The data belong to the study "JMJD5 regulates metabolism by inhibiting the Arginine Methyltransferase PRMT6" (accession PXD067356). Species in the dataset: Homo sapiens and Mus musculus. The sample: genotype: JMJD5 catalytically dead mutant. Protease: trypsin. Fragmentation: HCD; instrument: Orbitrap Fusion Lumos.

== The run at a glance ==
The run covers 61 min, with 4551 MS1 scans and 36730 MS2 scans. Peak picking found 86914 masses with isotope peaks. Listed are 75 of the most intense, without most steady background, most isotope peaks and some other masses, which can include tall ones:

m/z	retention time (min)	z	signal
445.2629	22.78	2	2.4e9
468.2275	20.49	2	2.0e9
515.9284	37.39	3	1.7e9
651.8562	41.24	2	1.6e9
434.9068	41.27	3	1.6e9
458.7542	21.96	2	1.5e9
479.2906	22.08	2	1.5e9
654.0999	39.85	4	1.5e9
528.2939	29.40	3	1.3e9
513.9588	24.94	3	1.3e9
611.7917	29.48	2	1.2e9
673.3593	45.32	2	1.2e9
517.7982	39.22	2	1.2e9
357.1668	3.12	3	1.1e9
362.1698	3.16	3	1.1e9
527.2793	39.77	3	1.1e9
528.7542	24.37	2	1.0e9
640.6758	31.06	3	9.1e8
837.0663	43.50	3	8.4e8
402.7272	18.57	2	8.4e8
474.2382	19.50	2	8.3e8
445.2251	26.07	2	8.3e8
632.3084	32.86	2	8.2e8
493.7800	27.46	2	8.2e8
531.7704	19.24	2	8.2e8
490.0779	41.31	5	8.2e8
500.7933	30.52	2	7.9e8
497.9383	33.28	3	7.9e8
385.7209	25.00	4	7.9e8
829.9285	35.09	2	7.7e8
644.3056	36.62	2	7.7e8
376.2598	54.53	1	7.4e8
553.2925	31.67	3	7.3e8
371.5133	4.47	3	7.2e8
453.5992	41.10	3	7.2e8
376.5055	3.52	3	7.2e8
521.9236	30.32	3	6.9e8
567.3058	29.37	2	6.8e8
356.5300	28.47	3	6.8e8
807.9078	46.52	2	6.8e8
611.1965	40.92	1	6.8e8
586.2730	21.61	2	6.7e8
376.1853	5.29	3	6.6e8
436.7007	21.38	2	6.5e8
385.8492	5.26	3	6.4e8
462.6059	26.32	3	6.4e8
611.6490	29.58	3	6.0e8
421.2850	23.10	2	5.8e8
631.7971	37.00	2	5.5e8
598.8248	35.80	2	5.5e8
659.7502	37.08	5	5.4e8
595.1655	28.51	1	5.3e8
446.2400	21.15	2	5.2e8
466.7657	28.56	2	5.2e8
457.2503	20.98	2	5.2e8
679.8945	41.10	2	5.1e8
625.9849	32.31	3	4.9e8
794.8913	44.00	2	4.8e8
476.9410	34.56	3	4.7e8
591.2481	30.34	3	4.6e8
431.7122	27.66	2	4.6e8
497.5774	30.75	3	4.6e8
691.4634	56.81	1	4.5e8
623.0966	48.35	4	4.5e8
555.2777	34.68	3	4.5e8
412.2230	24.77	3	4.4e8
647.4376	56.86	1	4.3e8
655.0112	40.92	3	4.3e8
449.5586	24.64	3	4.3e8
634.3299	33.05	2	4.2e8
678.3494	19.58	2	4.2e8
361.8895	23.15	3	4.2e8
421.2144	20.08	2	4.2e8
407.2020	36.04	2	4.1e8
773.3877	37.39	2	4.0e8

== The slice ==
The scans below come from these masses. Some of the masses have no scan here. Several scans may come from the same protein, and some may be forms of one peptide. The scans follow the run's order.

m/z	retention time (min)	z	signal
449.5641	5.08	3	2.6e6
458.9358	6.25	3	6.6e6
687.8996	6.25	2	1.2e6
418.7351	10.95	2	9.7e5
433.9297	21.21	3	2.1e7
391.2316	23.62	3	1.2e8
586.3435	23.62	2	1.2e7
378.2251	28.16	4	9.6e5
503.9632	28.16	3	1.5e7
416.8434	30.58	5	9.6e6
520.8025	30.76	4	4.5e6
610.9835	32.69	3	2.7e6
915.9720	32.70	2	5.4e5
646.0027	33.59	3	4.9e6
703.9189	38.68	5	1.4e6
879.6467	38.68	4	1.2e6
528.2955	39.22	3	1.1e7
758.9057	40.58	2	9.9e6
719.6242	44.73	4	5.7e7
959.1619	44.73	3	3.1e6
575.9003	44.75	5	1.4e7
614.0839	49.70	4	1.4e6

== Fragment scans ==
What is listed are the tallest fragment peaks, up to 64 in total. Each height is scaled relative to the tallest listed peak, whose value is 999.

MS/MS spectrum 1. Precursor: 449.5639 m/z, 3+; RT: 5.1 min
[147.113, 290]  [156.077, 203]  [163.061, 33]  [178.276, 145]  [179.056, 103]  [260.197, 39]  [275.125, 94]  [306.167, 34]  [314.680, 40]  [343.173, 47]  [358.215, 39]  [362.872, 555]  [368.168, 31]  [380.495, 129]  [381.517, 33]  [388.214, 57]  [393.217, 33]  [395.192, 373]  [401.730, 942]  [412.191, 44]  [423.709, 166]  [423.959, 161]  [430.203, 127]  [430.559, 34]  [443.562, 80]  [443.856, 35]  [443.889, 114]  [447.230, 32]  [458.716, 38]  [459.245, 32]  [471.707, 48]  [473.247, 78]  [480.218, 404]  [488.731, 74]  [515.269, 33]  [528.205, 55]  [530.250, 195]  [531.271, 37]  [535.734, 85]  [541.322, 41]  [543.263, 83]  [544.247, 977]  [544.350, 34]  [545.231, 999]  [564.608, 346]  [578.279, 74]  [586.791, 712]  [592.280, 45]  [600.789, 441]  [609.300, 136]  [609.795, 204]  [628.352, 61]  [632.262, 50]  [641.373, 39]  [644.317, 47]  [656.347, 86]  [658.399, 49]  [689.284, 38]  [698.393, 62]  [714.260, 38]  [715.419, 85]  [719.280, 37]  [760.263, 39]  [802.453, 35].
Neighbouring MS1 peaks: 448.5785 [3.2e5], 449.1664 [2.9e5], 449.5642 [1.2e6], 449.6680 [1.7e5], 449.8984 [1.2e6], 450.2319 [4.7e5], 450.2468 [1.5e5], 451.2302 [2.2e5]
Fragment ions: 147.113 -> y(1); 260.197 -> y(2); 343.173 -> b(3); 358.215 -> y(6)++; 393.217 -> y(7)-NH3++; 401.730 -> y(7)++; 412.191 -> b(4)-H2O; 430.203 -> b(4); 443.562 -> prec-H2O+++; 443.889 -> prec-NH3+++; 459.245 -> y(8)++; 471.707 -> b(9)-NH3++; 480.218 -> b(9)++; 528.205 -> b(5)-NH3; 531.271 -> y(10)++; 535.734 -> b(10)-NH3++; 544.247 -> b(10)++; 545.231 -> b(5); 586.791 -> y(11)-H2O++; 592.280 -> b(11)-NH3++; 600.789 -> b(11)++; 632.262 -> b(6); 641.373 -> y(5)-NH3; 658.399 -> y(5); 689.284 -> b(7); 698.393 -> y(6)-NH3; 715.419 -> y(6); 802.453 -> y(7)
First choice: REGSDSGNRQIK
Estimated confidence: 99%
Protein: GATOR2 complex protein WDR59 (WDR59, Q6PJI9)

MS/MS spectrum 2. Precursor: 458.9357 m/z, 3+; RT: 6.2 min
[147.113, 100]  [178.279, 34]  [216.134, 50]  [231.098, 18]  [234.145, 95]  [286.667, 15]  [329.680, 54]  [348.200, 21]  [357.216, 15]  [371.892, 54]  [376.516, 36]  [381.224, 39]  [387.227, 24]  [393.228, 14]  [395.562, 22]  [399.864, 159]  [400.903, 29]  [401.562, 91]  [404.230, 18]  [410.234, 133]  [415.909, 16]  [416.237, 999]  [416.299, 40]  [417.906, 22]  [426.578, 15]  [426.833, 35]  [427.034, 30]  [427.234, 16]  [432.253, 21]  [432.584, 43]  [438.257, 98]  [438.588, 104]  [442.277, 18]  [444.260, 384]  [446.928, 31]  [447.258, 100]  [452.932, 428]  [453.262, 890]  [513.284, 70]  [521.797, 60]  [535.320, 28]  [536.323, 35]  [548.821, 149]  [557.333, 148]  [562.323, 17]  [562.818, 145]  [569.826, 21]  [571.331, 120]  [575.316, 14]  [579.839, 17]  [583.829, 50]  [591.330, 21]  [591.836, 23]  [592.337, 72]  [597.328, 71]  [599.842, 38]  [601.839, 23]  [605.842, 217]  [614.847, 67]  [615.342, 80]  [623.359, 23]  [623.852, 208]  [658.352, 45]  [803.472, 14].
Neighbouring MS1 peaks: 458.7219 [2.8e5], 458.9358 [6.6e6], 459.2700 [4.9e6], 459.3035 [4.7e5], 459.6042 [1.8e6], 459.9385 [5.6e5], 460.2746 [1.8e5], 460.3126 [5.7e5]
Fragment ions: 147.113 -> y(1); 216.134 -> y(2)-H2O; 234.145 -> y(2); 286.667 -> b(5)++; 357.216 -> int TVGV; 393.228 -> b(7)++; 452.932 -> prec-H2O+++; 453.262 -> prec-NH3+++; 513.284 -> b(10)-NH3++; 521.797 -> b(10)++; 562.323 -> b(11)-H2O++; 562.818 -> b(11)-NH3++; 571.331 -> b(11)++; 605.842 -> b(12)-H2O++; 614.847 -> b(12)++; 803.472 -> y(8)
First choice: TTGRRGRTVGVSK
Estimated confidence: 90%
Protein: Small ribosomal subunit protein uS13 (RPS18, P62269)

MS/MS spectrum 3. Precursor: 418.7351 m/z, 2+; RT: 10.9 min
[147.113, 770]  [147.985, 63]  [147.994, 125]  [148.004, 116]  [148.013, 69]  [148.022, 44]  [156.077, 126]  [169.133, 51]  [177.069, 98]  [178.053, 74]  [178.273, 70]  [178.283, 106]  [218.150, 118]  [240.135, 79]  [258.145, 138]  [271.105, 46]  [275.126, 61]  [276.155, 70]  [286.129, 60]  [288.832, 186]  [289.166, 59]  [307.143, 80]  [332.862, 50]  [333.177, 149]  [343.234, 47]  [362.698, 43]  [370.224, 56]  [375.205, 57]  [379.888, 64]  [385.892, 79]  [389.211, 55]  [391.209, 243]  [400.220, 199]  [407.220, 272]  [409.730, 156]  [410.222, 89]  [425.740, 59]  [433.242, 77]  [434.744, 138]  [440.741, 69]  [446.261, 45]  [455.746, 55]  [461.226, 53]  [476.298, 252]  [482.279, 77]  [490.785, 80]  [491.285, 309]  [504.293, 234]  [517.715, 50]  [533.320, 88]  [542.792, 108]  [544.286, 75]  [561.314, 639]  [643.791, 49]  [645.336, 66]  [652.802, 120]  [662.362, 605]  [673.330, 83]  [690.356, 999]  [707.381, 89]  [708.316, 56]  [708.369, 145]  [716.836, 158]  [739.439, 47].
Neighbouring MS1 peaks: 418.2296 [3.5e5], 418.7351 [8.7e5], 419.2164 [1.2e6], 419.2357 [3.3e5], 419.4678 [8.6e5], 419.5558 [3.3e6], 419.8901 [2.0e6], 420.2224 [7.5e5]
Fragment ions: 147.113 -> y(1); 258.145 -> y(2)-H2O; 276.155 -> y(2); 333.177 -> y(3); 391.209 -> b(3); 409.730 -> prec-H2O++; 410.222 -> prec-NH3++; 446.261 -> y(4); 476.298 -> a(4); 504.293 -> b(4); 533.320 -> a(5); 544.286 -> b(5)-NH3; 561.314 -> b(5); 662.362 -> a(6); 673.330 -> b(6)-NH3; 690.356 -> b(6)
First choice: RAYIGEK
Estimated confidence: 85%
Not ruled out: something else - 15%
Protein: RB-associated KRAB zinc finger protein (RBAK, Q9NYW8)

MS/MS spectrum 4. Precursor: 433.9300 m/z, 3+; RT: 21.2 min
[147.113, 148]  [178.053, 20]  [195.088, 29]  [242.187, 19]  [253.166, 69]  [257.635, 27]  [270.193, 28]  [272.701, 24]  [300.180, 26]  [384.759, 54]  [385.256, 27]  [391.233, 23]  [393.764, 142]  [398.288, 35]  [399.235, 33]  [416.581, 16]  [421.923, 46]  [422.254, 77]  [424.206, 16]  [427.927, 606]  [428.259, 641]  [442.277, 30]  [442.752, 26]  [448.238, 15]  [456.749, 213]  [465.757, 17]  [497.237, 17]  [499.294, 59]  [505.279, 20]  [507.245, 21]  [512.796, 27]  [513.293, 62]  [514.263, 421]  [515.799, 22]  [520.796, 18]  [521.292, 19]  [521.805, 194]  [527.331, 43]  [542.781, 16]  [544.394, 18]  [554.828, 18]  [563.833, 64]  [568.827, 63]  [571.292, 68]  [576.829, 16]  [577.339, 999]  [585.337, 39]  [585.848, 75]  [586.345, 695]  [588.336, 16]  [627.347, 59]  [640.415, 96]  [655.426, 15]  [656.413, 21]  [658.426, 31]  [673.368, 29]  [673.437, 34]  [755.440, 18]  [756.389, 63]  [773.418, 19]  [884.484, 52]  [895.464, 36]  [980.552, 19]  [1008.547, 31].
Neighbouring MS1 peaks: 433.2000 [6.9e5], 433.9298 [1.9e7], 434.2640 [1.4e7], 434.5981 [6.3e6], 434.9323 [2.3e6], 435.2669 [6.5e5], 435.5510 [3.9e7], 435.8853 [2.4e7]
Fragment ions: 147.113 -> y(1); 242.187 -> int LK; 253.166 -> b(2)-NH3; 257.635 -> b(4)++; 270.193 -> b(2); 272.701 -> y(4)++; 384.759 -> y(6)-H2O++; 393.764 -> y(6)++; 398.288 -> int RLK; 399.235 -> b(3); 427.927 -> prec-H2O+++; 428.259 -> prec-NH3+++; 448.238 -> b(7)-NH3++; 456.749 -> b(7)++; 497.237 -> b(4)-NH3; 513.293 -> b(8)++; 514.263 -> b(4); 515.799 -> y(8)++; 527.331 -> int ERLK; 544.394 -> y(4); 568.827 -> b(9)-NH3++; 577.339 -> b(9)++; 585.337 -> y(9)-NH3++; 627.347 -> b(5); 655.426 -> y(5)-H2O; 656.413 -> y(5)-NH3; 673.437 -> y(5); 756.389 -> b(6); 895.464 -> b(7)-NH3; 1008.547 -> b(8)-NH3
First choice: LREDLERLKK
Estimated confidence: 99%
Protein: Small ribosomal subunit protein uS13 (RPS18, P62269)

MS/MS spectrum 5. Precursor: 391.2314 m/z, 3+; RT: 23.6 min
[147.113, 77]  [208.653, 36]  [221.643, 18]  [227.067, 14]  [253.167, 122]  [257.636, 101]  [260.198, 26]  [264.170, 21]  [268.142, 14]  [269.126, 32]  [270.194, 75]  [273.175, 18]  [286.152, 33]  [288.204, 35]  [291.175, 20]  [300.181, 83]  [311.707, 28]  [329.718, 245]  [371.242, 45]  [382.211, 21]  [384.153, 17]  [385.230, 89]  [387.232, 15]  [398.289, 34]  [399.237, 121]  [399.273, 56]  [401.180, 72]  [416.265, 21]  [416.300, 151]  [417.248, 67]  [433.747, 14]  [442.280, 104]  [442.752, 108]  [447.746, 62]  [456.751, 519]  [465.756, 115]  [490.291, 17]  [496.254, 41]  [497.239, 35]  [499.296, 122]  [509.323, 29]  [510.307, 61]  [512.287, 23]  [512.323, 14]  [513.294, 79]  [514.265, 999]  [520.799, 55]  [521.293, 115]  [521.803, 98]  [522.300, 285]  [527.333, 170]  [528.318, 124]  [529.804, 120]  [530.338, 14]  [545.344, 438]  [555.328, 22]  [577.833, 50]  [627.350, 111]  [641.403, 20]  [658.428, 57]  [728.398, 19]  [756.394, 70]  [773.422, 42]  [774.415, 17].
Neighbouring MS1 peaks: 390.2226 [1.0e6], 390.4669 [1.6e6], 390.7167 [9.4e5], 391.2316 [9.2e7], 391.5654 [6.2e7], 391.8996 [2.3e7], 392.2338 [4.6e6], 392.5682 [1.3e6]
Relative to scan 4, this peptide measures about 128.10 Da lighter. The peaks in common include scan 4's b(3), b(4), b(4)++, b(5), b(6), b(7)++, b(8)++ and y(1). Moved by the same mass, divided by the ion's charge: that scan's y(4) to 416.300 (y(3) here), y(4)++ to 208.653 (y(3)++ here), y(5) to 545.344 (y(4) here), y(6)++ to 329.718 (y(5)++ here).
Fragment ions: 147.113 -> y(1); 208.653 -> y(3)++; 253.167 -> b(2)-NH3; 257.636 -> b(4)++; 260.198 -> y(2); 264.170 -> y(4)-H2O++; 268.142 -> int RE-H2O; 270.194 -> b(2); 273.175 -> y(4)++; 286.152 -> int RE; 329.718 -> y(5)++; 371.242 -> a(3); 382.211 -> b(3)-NH3; 385.230 -> prec-H2O+++; 387.232 -> y(6)++; 398.289 -> y(3)-H2O; 399.237 -> b(3); 399.273 -> y(3)-NH3; 401.180 -> int RED; 416.300 -> y(3); 442.752 -> y(7)-H2O++; 447.746 -> b(7)-H2O++; 456.751 -> b(7)++; 496.254 -> b(4)-H2O; 497.239 -> b(4)-NH3; 512.323 -> int LERL; 513.294 -> b(8)++; 514.265 -> b(4); 520.799 -> y(8)-H2O++; 521.293 -> y(8)-NH3++; 527.333 -> y(4)-H2O; 528.318 -> y(4)-NH3; 529.804 -> y(8)++; 545.344 -> y(4); 627.350 -> b(5); 641.403 -> y(5)-NH3; 658.428 -> y(5); 728.398 -> a(6); 756.394 -> b(6)
First choice: LREDLERLK
Estimated confidence: 99%
Protein: Small ribosomal subunit protein uS13 (RPS18, P62269)

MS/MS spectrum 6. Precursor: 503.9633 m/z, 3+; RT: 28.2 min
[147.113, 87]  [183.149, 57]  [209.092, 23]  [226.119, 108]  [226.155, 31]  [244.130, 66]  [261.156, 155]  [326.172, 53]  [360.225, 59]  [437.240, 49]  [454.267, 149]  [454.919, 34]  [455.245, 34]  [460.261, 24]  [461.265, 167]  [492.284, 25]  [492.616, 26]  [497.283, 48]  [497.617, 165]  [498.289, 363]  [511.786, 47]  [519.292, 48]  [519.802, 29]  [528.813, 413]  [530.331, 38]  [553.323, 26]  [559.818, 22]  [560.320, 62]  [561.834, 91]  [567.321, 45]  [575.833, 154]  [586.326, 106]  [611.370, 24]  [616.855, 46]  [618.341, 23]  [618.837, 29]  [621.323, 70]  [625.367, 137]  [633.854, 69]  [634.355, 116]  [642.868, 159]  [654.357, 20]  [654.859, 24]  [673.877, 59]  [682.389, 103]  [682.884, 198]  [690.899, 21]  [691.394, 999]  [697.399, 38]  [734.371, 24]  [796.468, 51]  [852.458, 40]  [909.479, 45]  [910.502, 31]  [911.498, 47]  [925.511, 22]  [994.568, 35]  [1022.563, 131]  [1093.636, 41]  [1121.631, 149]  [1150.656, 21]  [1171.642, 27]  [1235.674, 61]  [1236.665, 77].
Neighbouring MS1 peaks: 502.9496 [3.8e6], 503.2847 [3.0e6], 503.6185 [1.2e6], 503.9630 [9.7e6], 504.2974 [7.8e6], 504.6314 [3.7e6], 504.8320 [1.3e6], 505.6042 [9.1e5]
Fragment ions: 147.113 -> y(1); 226.155 -> b(2); 244.130 -> y(2)-NH3; 261.156 -> y(2); 326.172 -> int PID; 360.225 -> y(3); 437.240 -> b(4)-NH3; 454.267 -> b(4); 461.265 -> y(12)+++; 498.289 -> prec-NH3+++; 519.292 -> b(9)++; 519.802 -> y(9)-H2O++; 528.813 -> y(9)++; 530.331 -> y(5); 567.321 -> b(10)-NH3++; 575.833 -> b(10)++; 586.326 -> y(10)++; 616.855 -> b(11)-NH3++; 625.367 -> b(11)++; 634.355 -> y(11)-NH3++; 642.868 -> y(11)++; 673.877 -> b(12)-NH3++; 682.389 -> b(12)++; 682.884 -> y(12)-NH3++; 691.394 -> y(12)++; 1150.656 -> b(10); 1171.642 -> y(10)
First choice: KPIDQRLEGIVNK
Estimated confidence: 99%
Protein: 26S proteasome non-ATPase regulatory subunit 1 (PSMD1, Q99460)

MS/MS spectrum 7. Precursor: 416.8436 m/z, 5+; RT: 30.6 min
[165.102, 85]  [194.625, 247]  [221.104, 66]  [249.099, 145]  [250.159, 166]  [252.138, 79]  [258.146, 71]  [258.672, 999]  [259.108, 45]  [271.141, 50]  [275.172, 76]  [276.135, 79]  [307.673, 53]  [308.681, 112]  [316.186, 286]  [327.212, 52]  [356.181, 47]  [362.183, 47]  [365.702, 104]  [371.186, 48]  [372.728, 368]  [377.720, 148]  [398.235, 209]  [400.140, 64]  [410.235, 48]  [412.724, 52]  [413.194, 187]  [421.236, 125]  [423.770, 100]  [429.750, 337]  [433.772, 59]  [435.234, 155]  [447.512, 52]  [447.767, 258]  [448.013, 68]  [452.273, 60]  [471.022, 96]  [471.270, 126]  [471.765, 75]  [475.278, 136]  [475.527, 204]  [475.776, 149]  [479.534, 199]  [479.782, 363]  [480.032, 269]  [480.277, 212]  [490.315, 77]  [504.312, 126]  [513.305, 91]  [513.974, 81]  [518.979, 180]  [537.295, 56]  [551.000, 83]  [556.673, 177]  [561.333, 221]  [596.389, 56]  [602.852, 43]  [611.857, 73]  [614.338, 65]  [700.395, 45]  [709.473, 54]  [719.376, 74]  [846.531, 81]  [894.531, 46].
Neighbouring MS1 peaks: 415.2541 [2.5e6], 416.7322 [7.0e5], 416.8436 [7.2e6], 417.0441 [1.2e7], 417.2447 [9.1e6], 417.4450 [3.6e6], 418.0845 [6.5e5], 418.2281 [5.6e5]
Fragment ions: 250.159 -> y(4)-NH3++; 258.672 -> y(4)++; 259.108 -> b(2)-NH3; 276.135 -> b(2); 307.673 -> y(5)-NH3++; 316.186 -> y(5)++; 372.728 -> y(6)++; 398.235 -> b(6)++; 413.194 -> b(3); 421.236 -> y(7)-NH3++; 429.750 -> y(7)++; 447.767 -> b(7)++; 471.270 -> y(8)-H2O++; 471.765 -> y(8)-NH3++; 480.277 -> y(8)++; 504.312 -> b(8)++; 518.979 -> y(13)+++; 537.295 -> y(9)++; 556.673 -> y(14)+++; 561.333 -> b(9)++; 602.852 -> b(10)-H2O++; 611.857 -> b(10)++; 614.338 -> y(5)-NH3; 894.531 -> b(7)
First choice: FQHILRVLNTNIDGRRK
Estimated confidence: 99%
Protein: Small ribosomal subunit protein uS13 (RPS18, P62269)

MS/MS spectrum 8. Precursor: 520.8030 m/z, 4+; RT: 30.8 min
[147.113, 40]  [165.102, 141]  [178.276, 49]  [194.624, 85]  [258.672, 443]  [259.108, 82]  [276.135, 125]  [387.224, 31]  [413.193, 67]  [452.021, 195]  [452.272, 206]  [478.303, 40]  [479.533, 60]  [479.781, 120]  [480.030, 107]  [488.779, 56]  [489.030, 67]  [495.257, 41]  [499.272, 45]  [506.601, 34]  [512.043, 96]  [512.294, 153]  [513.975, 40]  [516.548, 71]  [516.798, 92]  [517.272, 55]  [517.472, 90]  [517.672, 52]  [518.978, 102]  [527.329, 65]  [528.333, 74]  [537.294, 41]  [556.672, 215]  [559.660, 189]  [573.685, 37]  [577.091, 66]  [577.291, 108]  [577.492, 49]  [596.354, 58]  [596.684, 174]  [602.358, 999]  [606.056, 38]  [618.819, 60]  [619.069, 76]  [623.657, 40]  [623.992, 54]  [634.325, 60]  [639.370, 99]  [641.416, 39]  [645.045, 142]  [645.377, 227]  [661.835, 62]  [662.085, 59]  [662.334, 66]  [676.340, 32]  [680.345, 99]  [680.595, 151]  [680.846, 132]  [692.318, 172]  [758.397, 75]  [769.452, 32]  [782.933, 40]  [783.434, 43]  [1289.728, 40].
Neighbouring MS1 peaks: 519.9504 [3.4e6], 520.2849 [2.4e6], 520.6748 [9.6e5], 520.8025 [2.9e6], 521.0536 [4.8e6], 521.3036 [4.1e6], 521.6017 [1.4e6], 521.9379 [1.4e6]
The same neutral mass as scan 7, in a different charge state and at about the same time. The peaks in common include scan 7's b(2), b(3), y(4)++, y(9)++, y(13)+++ and y(14)+++.
Fragment ions: 147.113 -> y(1); 258.672 -> y(4)++; 259.108 -> b(2)-NH3; 276.135 -> b(2); 413.193 -> b(3); 452.021 -> y(15)++++; 452.272 -> y(15)++++ isotope; 516.548 -> prec-NH3++++; 516.798 -> prec-NH3++++ isotope; 518.978 -> y(13)+++; 537.294 -> y(9)++; 556.672 -> y(14)+++; 602.358 -> y(15)+++; 645.045 -> y(16)+++; 645.377 -> y(16)+++ isotope; 769.452 -> y(13)-NH3++; 782.933 -> b(13)++; 783.434 -> b(13)++ isotope
First choice: FQHILRVLNTNIDGRRK
Estimated confidence: 99%
Protein: Small ribosomal subunit protein uS13 (RPS18, P62269)

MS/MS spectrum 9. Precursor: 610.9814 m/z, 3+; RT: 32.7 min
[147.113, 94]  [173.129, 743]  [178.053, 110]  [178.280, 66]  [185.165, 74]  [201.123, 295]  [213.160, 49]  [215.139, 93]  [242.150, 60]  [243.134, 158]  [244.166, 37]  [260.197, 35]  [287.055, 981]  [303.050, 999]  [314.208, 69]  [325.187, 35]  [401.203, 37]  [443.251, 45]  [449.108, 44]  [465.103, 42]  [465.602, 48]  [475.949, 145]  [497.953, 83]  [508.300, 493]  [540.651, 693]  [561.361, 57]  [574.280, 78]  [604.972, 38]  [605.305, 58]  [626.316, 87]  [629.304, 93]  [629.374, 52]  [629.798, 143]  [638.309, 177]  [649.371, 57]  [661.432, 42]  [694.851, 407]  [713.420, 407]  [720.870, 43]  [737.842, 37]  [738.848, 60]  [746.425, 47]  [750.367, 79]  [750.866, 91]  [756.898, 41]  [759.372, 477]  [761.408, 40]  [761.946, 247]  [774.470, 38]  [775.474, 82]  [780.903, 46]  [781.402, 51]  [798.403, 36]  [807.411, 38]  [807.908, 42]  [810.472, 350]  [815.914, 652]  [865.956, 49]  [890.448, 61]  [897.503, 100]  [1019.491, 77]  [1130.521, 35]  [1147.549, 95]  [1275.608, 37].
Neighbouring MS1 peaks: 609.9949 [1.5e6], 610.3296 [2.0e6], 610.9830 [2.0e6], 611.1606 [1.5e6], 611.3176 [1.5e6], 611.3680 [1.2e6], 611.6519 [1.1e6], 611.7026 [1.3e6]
Fragment ions: 147.113 -> y(1); 173.129 -> a(2); 201.123 -> b(2); 314.208 -> b(3); 443.251 -> b(4); 574.280 -> y(9)++; 605.305 -> prec-NH3+++; 629.304 -> y(10)-H2O++; 629.798 -> y(10)-NH3++; 638.309 -> y(10)++; 694.851 -> y(11)++; 750.367 -> y(12)-H2O++; 750.866 -> y(12)-NH3++; 759.372 -> y(12)++; 761.408 -> y(6); 815.914 -> y(13)++; 890.448 -> y(7); 1019.491 -> y(8); 1130.521 -> y(9)-NH3; 1147.549 -> y(9); 1275.608 -> y(10)
First choice: SLLEIQQEEARQMQK
Estimated confidence: 99%
Protein: GRB10-interacting GYF protein 2 (GIGYF2, Q6Y7W6)

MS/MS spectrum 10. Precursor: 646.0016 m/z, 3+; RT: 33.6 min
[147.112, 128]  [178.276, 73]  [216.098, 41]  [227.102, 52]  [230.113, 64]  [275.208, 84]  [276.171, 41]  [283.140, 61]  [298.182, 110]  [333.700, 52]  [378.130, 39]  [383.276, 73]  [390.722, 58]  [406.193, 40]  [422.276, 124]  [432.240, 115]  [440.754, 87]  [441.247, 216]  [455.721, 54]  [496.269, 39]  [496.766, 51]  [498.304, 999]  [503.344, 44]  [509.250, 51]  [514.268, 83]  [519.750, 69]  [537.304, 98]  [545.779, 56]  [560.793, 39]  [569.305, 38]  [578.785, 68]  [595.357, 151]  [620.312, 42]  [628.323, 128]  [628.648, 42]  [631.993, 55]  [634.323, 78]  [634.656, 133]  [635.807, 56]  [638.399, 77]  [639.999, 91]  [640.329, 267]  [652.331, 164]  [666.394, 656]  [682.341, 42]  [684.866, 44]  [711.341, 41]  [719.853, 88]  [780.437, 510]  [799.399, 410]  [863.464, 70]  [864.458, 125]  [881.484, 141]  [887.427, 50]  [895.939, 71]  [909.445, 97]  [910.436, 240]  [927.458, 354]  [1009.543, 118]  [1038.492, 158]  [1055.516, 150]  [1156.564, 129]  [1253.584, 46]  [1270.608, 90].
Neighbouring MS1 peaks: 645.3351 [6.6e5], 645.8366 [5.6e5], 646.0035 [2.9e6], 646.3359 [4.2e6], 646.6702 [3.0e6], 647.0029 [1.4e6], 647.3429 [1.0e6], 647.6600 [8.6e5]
Fragment ions: 147.112 -> y(1); 216.098 -> int NT; 230.113 -> int TQ; 275.208 -> y(2); 276.171 -> int FK; 283.140 -> int PAN; 298.182 -> b(5)++; 333.700 -> b(6)++; 378.130 -> int FDD; 383.276 -> b(3); 390.722 -> b(7)++; 422.276 -> y(3); 432.240 -> b(8)-H2O++; 441.247 -> b(8)++; 455.721 -> y(7)-NH3++; 496.269 -> b(9)-H2O++; 496.766 -> b(9)-NH3++; 498.304 -> b(4); 519.750 -> y(8)-NH3++; 537.304 -> y(4); 560.793 -> b(10)-NH3++; 569.305 -> b(10)++; 578.785 -> y(9)++; 595.357 -> b(5); 634.323 -> y(5)-H2O; 635.807 -> y(10)++; 638.399 -> a(6); 639.999 -> prec-H2O+++; 640.329 -> prec-NH3+++; 652.331 -> y(5); 666.394 -> b(6); 711.341 -> y(12)-NH3++; 719.853 -> y(12)++; 780.437 -> b(7); 799.399 -> y(6); 864.458 -> b(8)-NH3; 881.484 -> b(8); 909.445 -> y(7)-H2O; 910.436 -> y(7)-NH3; 927.458 -> y(7); 1009.543 -> b(9); 1038.492 -> y(8)-NH3; 1055.516 -> y(8); 1156.564 -> y(9); 1253.584 -> y(10)-NH3; 1270.608 -> y(10)
First choice: RLLDPANTQQFDDFKK
Estimated confidence: 99%
Protein: GATOR2 complex protein WDR59 (WDR59, Q6PJI9)

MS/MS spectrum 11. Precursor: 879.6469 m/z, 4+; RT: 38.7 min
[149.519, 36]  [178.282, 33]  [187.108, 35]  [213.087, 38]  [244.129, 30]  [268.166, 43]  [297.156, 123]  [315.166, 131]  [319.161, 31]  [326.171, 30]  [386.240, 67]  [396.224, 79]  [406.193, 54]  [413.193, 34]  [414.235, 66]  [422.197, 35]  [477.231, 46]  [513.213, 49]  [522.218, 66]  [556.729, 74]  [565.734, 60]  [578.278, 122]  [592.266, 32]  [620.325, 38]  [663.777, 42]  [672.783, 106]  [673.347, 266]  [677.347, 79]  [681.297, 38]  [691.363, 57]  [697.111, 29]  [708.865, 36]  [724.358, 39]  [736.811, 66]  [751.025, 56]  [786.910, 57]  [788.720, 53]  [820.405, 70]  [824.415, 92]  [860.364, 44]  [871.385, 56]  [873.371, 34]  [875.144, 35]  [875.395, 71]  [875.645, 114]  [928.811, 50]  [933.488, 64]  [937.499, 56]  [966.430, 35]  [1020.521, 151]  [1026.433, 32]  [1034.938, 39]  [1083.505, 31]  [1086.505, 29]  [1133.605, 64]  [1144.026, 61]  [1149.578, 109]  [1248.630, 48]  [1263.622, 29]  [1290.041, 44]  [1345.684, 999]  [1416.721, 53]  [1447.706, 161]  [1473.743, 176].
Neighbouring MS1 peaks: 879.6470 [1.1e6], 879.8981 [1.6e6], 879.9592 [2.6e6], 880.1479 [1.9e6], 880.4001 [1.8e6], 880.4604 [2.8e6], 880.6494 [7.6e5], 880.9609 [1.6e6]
Fragment ions: 244.129 -> y(2)-H2O; 319.161 -> y(3); 326.171 -> int PDL; 406.193 -> y(4); 477.231 -> y(5); 513.213 -> b(9)-H2O++; 522.218 -> b(9)++; 556.729 -> b(10)-H2O++; 565.734 -> b(10)++; 578.278 -> y(6); 663.777 -> b(12)-H2O++; 672.783 -> b(12)++; 677.347 -> y(7); 724.358 -> y(14)++; 736.811 -> b(13)++; 824.415 -> y(8); 860.364 -> b(22)+++; 871.385 -> b(7); 873.371 -> b(15)++; 875.144 -> prec-H2O++++; 875.395 -> prec-NH3++++; 875.645 -> prec-NH3++++ isotope; 937.499 -> y(9); 1026.433 -> b(17)-NH3++; 1034.938 -> b(17)++; 1086.505 -> y(19)++; 1144.026 -> y(20)++; 1149.578 -> y(11); 1263.622 -> y(12); 1290.041 -> b(22)++; 1447.706 -> y(14)
First choice: ENNYRGHGDSVDQLC(+57.02)WHPSNPDLFVTASGDK
Estimated confidence: 99%
Protein: THO complex subunit 3 (THOC3, Q96J01)
Probably mixed in: VSVGAPDLSLEASEGSIK, charge 2, m/z 879.96; its peaks: 187.108 -> b(2); 414.235 -> b(5); 620.325 -> y(6); 691.363 -> y(7); 820.405 -> y(8); 933.488 -> y(9); 1020.521 -> y(10); 1133.605 -> y(11); 1248.630 -> y(12); 1345.684 -> y(13); 1416.721 -> y(14); 1473.743 -> y(15)

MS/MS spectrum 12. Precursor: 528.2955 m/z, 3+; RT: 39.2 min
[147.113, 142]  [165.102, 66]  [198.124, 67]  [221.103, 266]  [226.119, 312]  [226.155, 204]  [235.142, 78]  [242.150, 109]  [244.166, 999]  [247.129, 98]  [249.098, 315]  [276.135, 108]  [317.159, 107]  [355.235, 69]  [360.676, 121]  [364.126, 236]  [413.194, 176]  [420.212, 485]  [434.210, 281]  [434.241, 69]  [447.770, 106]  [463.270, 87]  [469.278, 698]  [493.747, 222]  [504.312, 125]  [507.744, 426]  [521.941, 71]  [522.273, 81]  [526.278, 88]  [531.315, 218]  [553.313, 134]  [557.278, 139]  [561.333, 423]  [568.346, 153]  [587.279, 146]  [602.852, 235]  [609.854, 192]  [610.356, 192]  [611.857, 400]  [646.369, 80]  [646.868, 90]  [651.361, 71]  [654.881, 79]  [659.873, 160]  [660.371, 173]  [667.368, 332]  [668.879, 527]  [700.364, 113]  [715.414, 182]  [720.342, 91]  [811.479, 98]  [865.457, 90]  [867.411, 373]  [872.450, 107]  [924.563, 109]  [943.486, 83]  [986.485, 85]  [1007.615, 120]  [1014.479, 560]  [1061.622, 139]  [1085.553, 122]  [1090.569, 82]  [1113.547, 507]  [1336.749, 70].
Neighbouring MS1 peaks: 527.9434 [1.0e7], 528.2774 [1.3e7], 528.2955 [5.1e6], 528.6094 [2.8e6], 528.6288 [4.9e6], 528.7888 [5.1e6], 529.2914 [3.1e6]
Against scan 7, this peptide measures about 497.32 Da lighter. The peaks in common include that scan's b(2), b(3), b(7)++, b(8)++, b(9)++ and b(10)++.
Fragment ions: 247.129 -> y(2); 276.135 -> b(2); 413.194 -> b(3); 447.770 -> b(7)++; 504.312 -> b(8)++; 526.278 -> b(4); 561.333 -> b(9)++; 602.852 -> b(10)-H2O++; 611.857 -> b(10)++; 659.873 -> b(11)-H2O++; 660.371 -> b(11)-NH3++; 668.879 -> b(11)++; 1007.615 -> b(8); 1336.749 -> b(11)
First choice: FQHILRVLNTNID
Estimated confidence: 99%
Protein: Small ribosomal subunit protein uS13 (RPS18, P62269)

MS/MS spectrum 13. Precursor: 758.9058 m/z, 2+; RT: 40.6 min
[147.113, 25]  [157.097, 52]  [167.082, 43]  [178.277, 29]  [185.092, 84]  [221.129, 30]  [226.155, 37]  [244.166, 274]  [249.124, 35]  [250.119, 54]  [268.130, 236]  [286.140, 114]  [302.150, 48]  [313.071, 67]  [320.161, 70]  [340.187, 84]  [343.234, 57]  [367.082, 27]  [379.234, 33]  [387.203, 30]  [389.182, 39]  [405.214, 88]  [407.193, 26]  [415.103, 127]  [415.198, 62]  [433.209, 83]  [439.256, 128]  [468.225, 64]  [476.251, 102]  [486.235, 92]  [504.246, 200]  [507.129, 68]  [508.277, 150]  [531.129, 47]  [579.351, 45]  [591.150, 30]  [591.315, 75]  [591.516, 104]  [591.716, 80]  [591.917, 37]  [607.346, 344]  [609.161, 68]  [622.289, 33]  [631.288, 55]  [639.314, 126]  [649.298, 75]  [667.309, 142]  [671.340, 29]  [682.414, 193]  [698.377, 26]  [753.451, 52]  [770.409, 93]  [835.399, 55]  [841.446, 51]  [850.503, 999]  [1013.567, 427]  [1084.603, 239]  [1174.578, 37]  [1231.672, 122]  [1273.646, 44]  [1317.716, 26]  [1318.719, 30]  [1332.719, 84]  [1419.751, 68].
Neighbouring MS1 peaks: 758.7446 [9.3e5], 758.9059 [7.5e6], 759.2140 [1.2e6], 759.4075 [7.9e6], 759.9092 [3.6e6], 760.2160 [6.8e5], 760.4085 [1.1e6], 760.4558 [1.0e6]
Fragment ions: 147.113 -> y(1); 157.097 -> a(2); 167.082 -> b(2)-H2O; 185.092 -> b(2); 221.129 -> int TF-CO; 226.155 -> y(2)-H2O; 244.166 -> y(2); 249.124 -> int TF; 268.130 -> b(3)-H2O; 286.140 -> b(3); 302.150 -> int TFA-H2O; 320.161 -> int TFA; 340.187 -> int PLE; 343.234 -> y(3); 379.234 -> int PAPL; 405.214 -> a(4); 407.193 -> int STFA; 415.198 -> b(4)-H2O; 433.209 -> b(4); 439.256 -> int PLEV; 476.251 -> a(5); 486.235 -> b(5)-H2O; 504.246 -> b(5); 508.277 -> int PAPLE; 607.346 -> int PAPLEV; 639.314 -> a(6); 649.298 -> b(6)-H2O; 667.309 -> b(6); 682.414 -> y(6); 753.451 -> y(7); 835.399 -> b(8); 850.503 -> y(8); 1013.567 -> y(9); 1084.603 -> y(10); 1174.578 -> b(11); 1231.672 -> y(11); 1273.646 -> b(12); 1332.719 -> y(12); 1419.751 -> y(13)
First choice: PSTFAYPAPLEVPK
Estimated confidence: 99%
Protein: 26S proteasome non-ATPase regulatory subunit 1 (PSMD1, Q99460)

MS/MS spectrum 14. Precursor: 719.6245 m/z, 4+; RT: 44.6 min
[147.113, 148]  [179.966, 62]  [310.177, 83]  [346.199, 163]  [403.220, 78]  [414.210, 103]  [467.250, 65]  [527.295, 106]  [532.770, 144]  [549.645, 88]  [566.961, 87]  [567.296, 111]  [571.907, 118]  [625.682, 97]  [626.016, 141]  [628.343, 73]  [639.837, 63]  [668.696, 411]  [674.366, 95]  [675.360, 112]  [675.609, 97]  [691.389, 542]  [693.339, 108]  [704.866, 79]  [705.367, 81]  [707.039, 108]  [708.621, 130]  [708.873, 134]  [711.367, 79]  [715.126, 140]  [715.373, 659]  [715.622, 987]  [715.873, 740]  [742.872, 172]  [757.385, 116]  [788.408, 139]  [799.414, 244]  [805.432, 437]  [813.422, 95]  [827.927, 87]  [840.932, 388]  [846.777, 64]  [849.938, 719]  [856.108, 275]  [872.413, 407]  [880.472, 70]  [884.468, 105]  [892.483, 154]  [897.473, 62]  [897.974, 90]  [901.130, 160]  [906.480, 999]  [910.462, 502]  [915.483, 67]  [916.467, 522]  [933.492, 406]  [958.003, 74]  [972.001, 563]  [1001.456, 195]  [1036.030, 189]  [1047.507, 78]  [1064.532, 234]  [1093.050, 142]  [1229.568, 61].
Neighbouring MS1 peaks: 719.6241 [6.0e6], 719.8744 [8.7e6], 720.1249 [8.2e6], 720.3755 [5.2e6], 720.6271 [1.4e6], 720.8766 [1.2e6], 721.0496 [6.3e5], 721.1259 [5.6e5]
Fragment ions: 147.113 -> y(1); 310.177 -> y(2); 346.199 -> y(5)++; 403.220 -> y(6)++; 414.210 -> b(4); 467.250 -> y(7)++; 527.295 -> b(5); 532.770 -> y(8)++; 549.645 -> y(13)+++; 566.961 -> b(15)+++; 567.296 -> b(15)+++ isotope; 625.682 -> y(15)+++; 626.016 -> y(15)+++ isotope; 628.343 -> b(6); 639.837 -> y(10)++; 668.696 -> y(16)+++; 674.366 -> y(5)-NH3; 691.389 -> y(5); 693.339 -> b(12)++; 707.039 -> y(17)+++; 715.126 -> prec-H2O++++; 715.373 -> prec-NH3++++; 715.622 -> prec-NH3++++ isotope; 715.873 -> prec-NH3++++ 2nd isotope; 742.872 -> b(13)++; 757.385 -> b(7); 788.408 -> y(6)-NH3; 799.414 -> b(14)++; 805.432 -> y(6); 813.422 -> b(21)+++; 840.932 -> b(15)-H2O++; 849.938 -> b(15)++; 856.108 -> b(22)+++; 872.413 -> b(8); 897.473 -> b(16)-H2O++; 897.974 -> b(16)-NH3++; 906.480 -> b(16)++; 910.462 -> b(23)+++; 916.467 -> y(7)-NH3; 933.492 -> y(7); 972.001 -> b(17)++; 1001.456 -> b(9); 1036.030 -> b(18)++; 1047.507 -> y(8)-NH3; 1064.532 -> y(8); 1093.050 -> b(19)++; 1229.568 -> b(11)
First choice: RAGELTEDEVERVITIMQNPRQYK
Estimated confidence: 99%
Protein: Small ribosomal subunit protein uS13 (RPS18, P62269)

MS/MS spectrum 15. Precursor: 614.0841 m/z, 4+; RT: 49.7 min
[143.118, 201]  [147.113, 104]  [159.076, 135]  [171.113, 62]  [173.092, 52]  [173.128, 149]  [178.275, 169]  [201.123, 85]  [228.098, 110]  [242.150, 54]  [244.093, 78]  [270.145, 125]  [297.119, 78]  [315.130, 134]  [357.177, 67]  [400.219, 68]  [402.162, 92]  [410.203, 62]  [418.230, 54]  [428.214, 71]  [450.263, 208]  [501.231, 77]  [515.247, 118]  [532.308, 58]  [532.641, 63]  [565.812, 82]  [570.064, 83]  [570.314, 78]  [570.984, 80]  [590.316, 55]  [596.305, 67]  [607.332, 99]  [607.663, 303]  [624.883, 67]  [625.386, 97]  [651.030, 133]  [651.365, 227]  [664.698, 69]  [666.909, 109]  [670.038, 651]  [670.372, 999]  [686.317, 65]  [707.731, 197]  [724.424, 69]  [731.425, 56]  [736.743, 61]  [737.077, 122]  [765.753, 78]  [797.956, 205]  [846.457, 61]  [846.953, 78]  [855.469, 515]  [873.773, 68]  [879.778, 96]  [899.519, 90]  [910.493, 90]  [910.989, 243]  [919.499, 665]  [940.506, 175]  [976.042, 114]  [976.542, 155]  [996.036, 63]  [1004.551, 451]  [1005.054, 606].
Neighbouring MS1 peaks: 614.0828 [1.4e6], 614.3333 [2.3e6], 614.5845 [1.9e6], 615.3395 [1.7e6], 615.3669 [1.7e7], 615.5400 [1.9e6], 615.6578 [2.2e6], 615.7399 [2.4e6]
Fragment ions: 143.118 -> int LG-CO; 147.113 -> y(1); 159.076 -> b(2); 171.113 -> int LG; 201.123 -> y(2)-NH3; 228.098 -> b(3)-H2O; 242.150 -> int LQ; 244.093 -> int QD; 315.130 -> b(4)-H2O; 357.177 -> int LQD; 428.214 -> b(5)-H2O; 532.308 -> y(14)+++; 532.641 -> y(14)+++ isotope; 651.030 -> y(17)+++; 651.365 -> y(17)+++ isotope; 666.909 -> y(12)++; 670.038 -> y(18)+++; 670.372 -> y(18)+++ isotope; 707.731 -> y(19)+++; 724.424 -> y(13)++; 736.743 -> y(20)+++; 737.077 -> y(20)+++ isotope; 765.753 -> y(21)+++; 797.956 -> y(14)++; 846.457 -> y(15)-H2O++; 846.953 -> y(15)-NH3++; 855.469 -> y(15)++; 910.493 -> y(16)-H2O++; 910.989 -> y(16)-NH3++; 919.499 -> y(16)++; 976.042 -> y(17)++; 976.542 -> y(17)++ isotope; 996.036 -> y(18)-NH3++; 1004.551 -> y(18)++; 1005.054 -> y(18)++ isotope
First choice: ASSSLGLQDFDLLRVIGRGSYAK
Estimated confidence: 99%
Protein: Protein kinase C iota type (PRKCI, P41743)

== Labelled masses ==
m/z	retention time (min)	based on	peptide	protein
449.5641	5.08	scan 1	REGSDSGNRQIK	WDR59
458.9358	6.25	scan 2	TTGRRGRTVGVSK	RPS18
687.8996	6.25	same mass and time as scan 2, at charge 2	TTGRRGRTVGVSK	RPS18
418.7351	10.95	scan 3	RAYIGEK	RBAK
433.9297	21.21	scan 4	LREDLERLKK	RPS18
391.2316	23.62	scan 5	LREDLERLK	RPS18
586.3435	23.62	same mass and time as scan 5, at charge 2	LREDLERLK	RPS18
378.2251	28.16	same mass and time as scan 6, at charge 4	KPIDQRLEGIVNK	PSMD1
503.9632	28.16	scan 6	KPIDQRLEGIVNK	PSMD1
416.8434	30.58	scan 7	FQHILRVLNTNIDGRRK	RPS18
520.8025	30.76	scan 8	FQHILRVLNTNIDGRRK	RPS18
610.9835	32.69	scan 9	SLLEIQQEEARQMQK	GIGYF2
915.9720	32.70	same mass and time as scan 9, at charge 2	SLLEIQQEEARQMQK	GIGYF2
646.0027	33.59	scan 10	RLLDPANTQQFDDFKK	WDR59
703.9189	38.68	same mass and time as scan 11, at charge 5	ENNYRGHGDSVDQLC(+57.02)WHPSNPDLFVTASGDK	THOC3
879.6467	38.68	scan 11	ENNYRGHGDSVDQLC(+57.02)WHPSNPDLFVTASGDK	THOC3
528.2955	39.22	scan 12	FQHILRVLNTNID	RPS18
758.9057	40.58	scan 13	PSTFAYPAPLEVPK	PSMD1
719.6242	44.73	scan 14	RAGELTEDEVERVITIMQNPRQYK	RPS18
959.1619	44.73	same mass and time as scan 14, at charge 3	RAGELTEDEVERVITIMQNPRQYK	RPS18
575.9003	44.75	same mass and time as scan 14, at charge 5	RAGELTEDEVERVITIMQNPRQYK	RPS18
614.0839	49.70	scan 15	ASSSLGLQDFDLLRVIGRGSYAK	PRKCI

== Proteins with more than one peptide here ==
- Scans 1 and 10: 2 peptides of GATOR2 complex protein WDR59 (WDR59, Q6PJI9). These scans cover residues 631-642 and 849-864 of its 974 residues.
- Scans 2, 4, 5, 7, 8, 12 and 14: 6 peptides of Small ribosomal subunit protein uS13 (RPS18, P62269). These scans cover residues 9-25, 55-78, 107-116 and 138-150 of its 152 residues.
- Scans 6 and 13: 2 peptides of 26S proteasome non-ATPase regulatory subunit 1 (PSMD1, Q99460). These scans cover residues 124-136 and 808-821 of its 953 residues.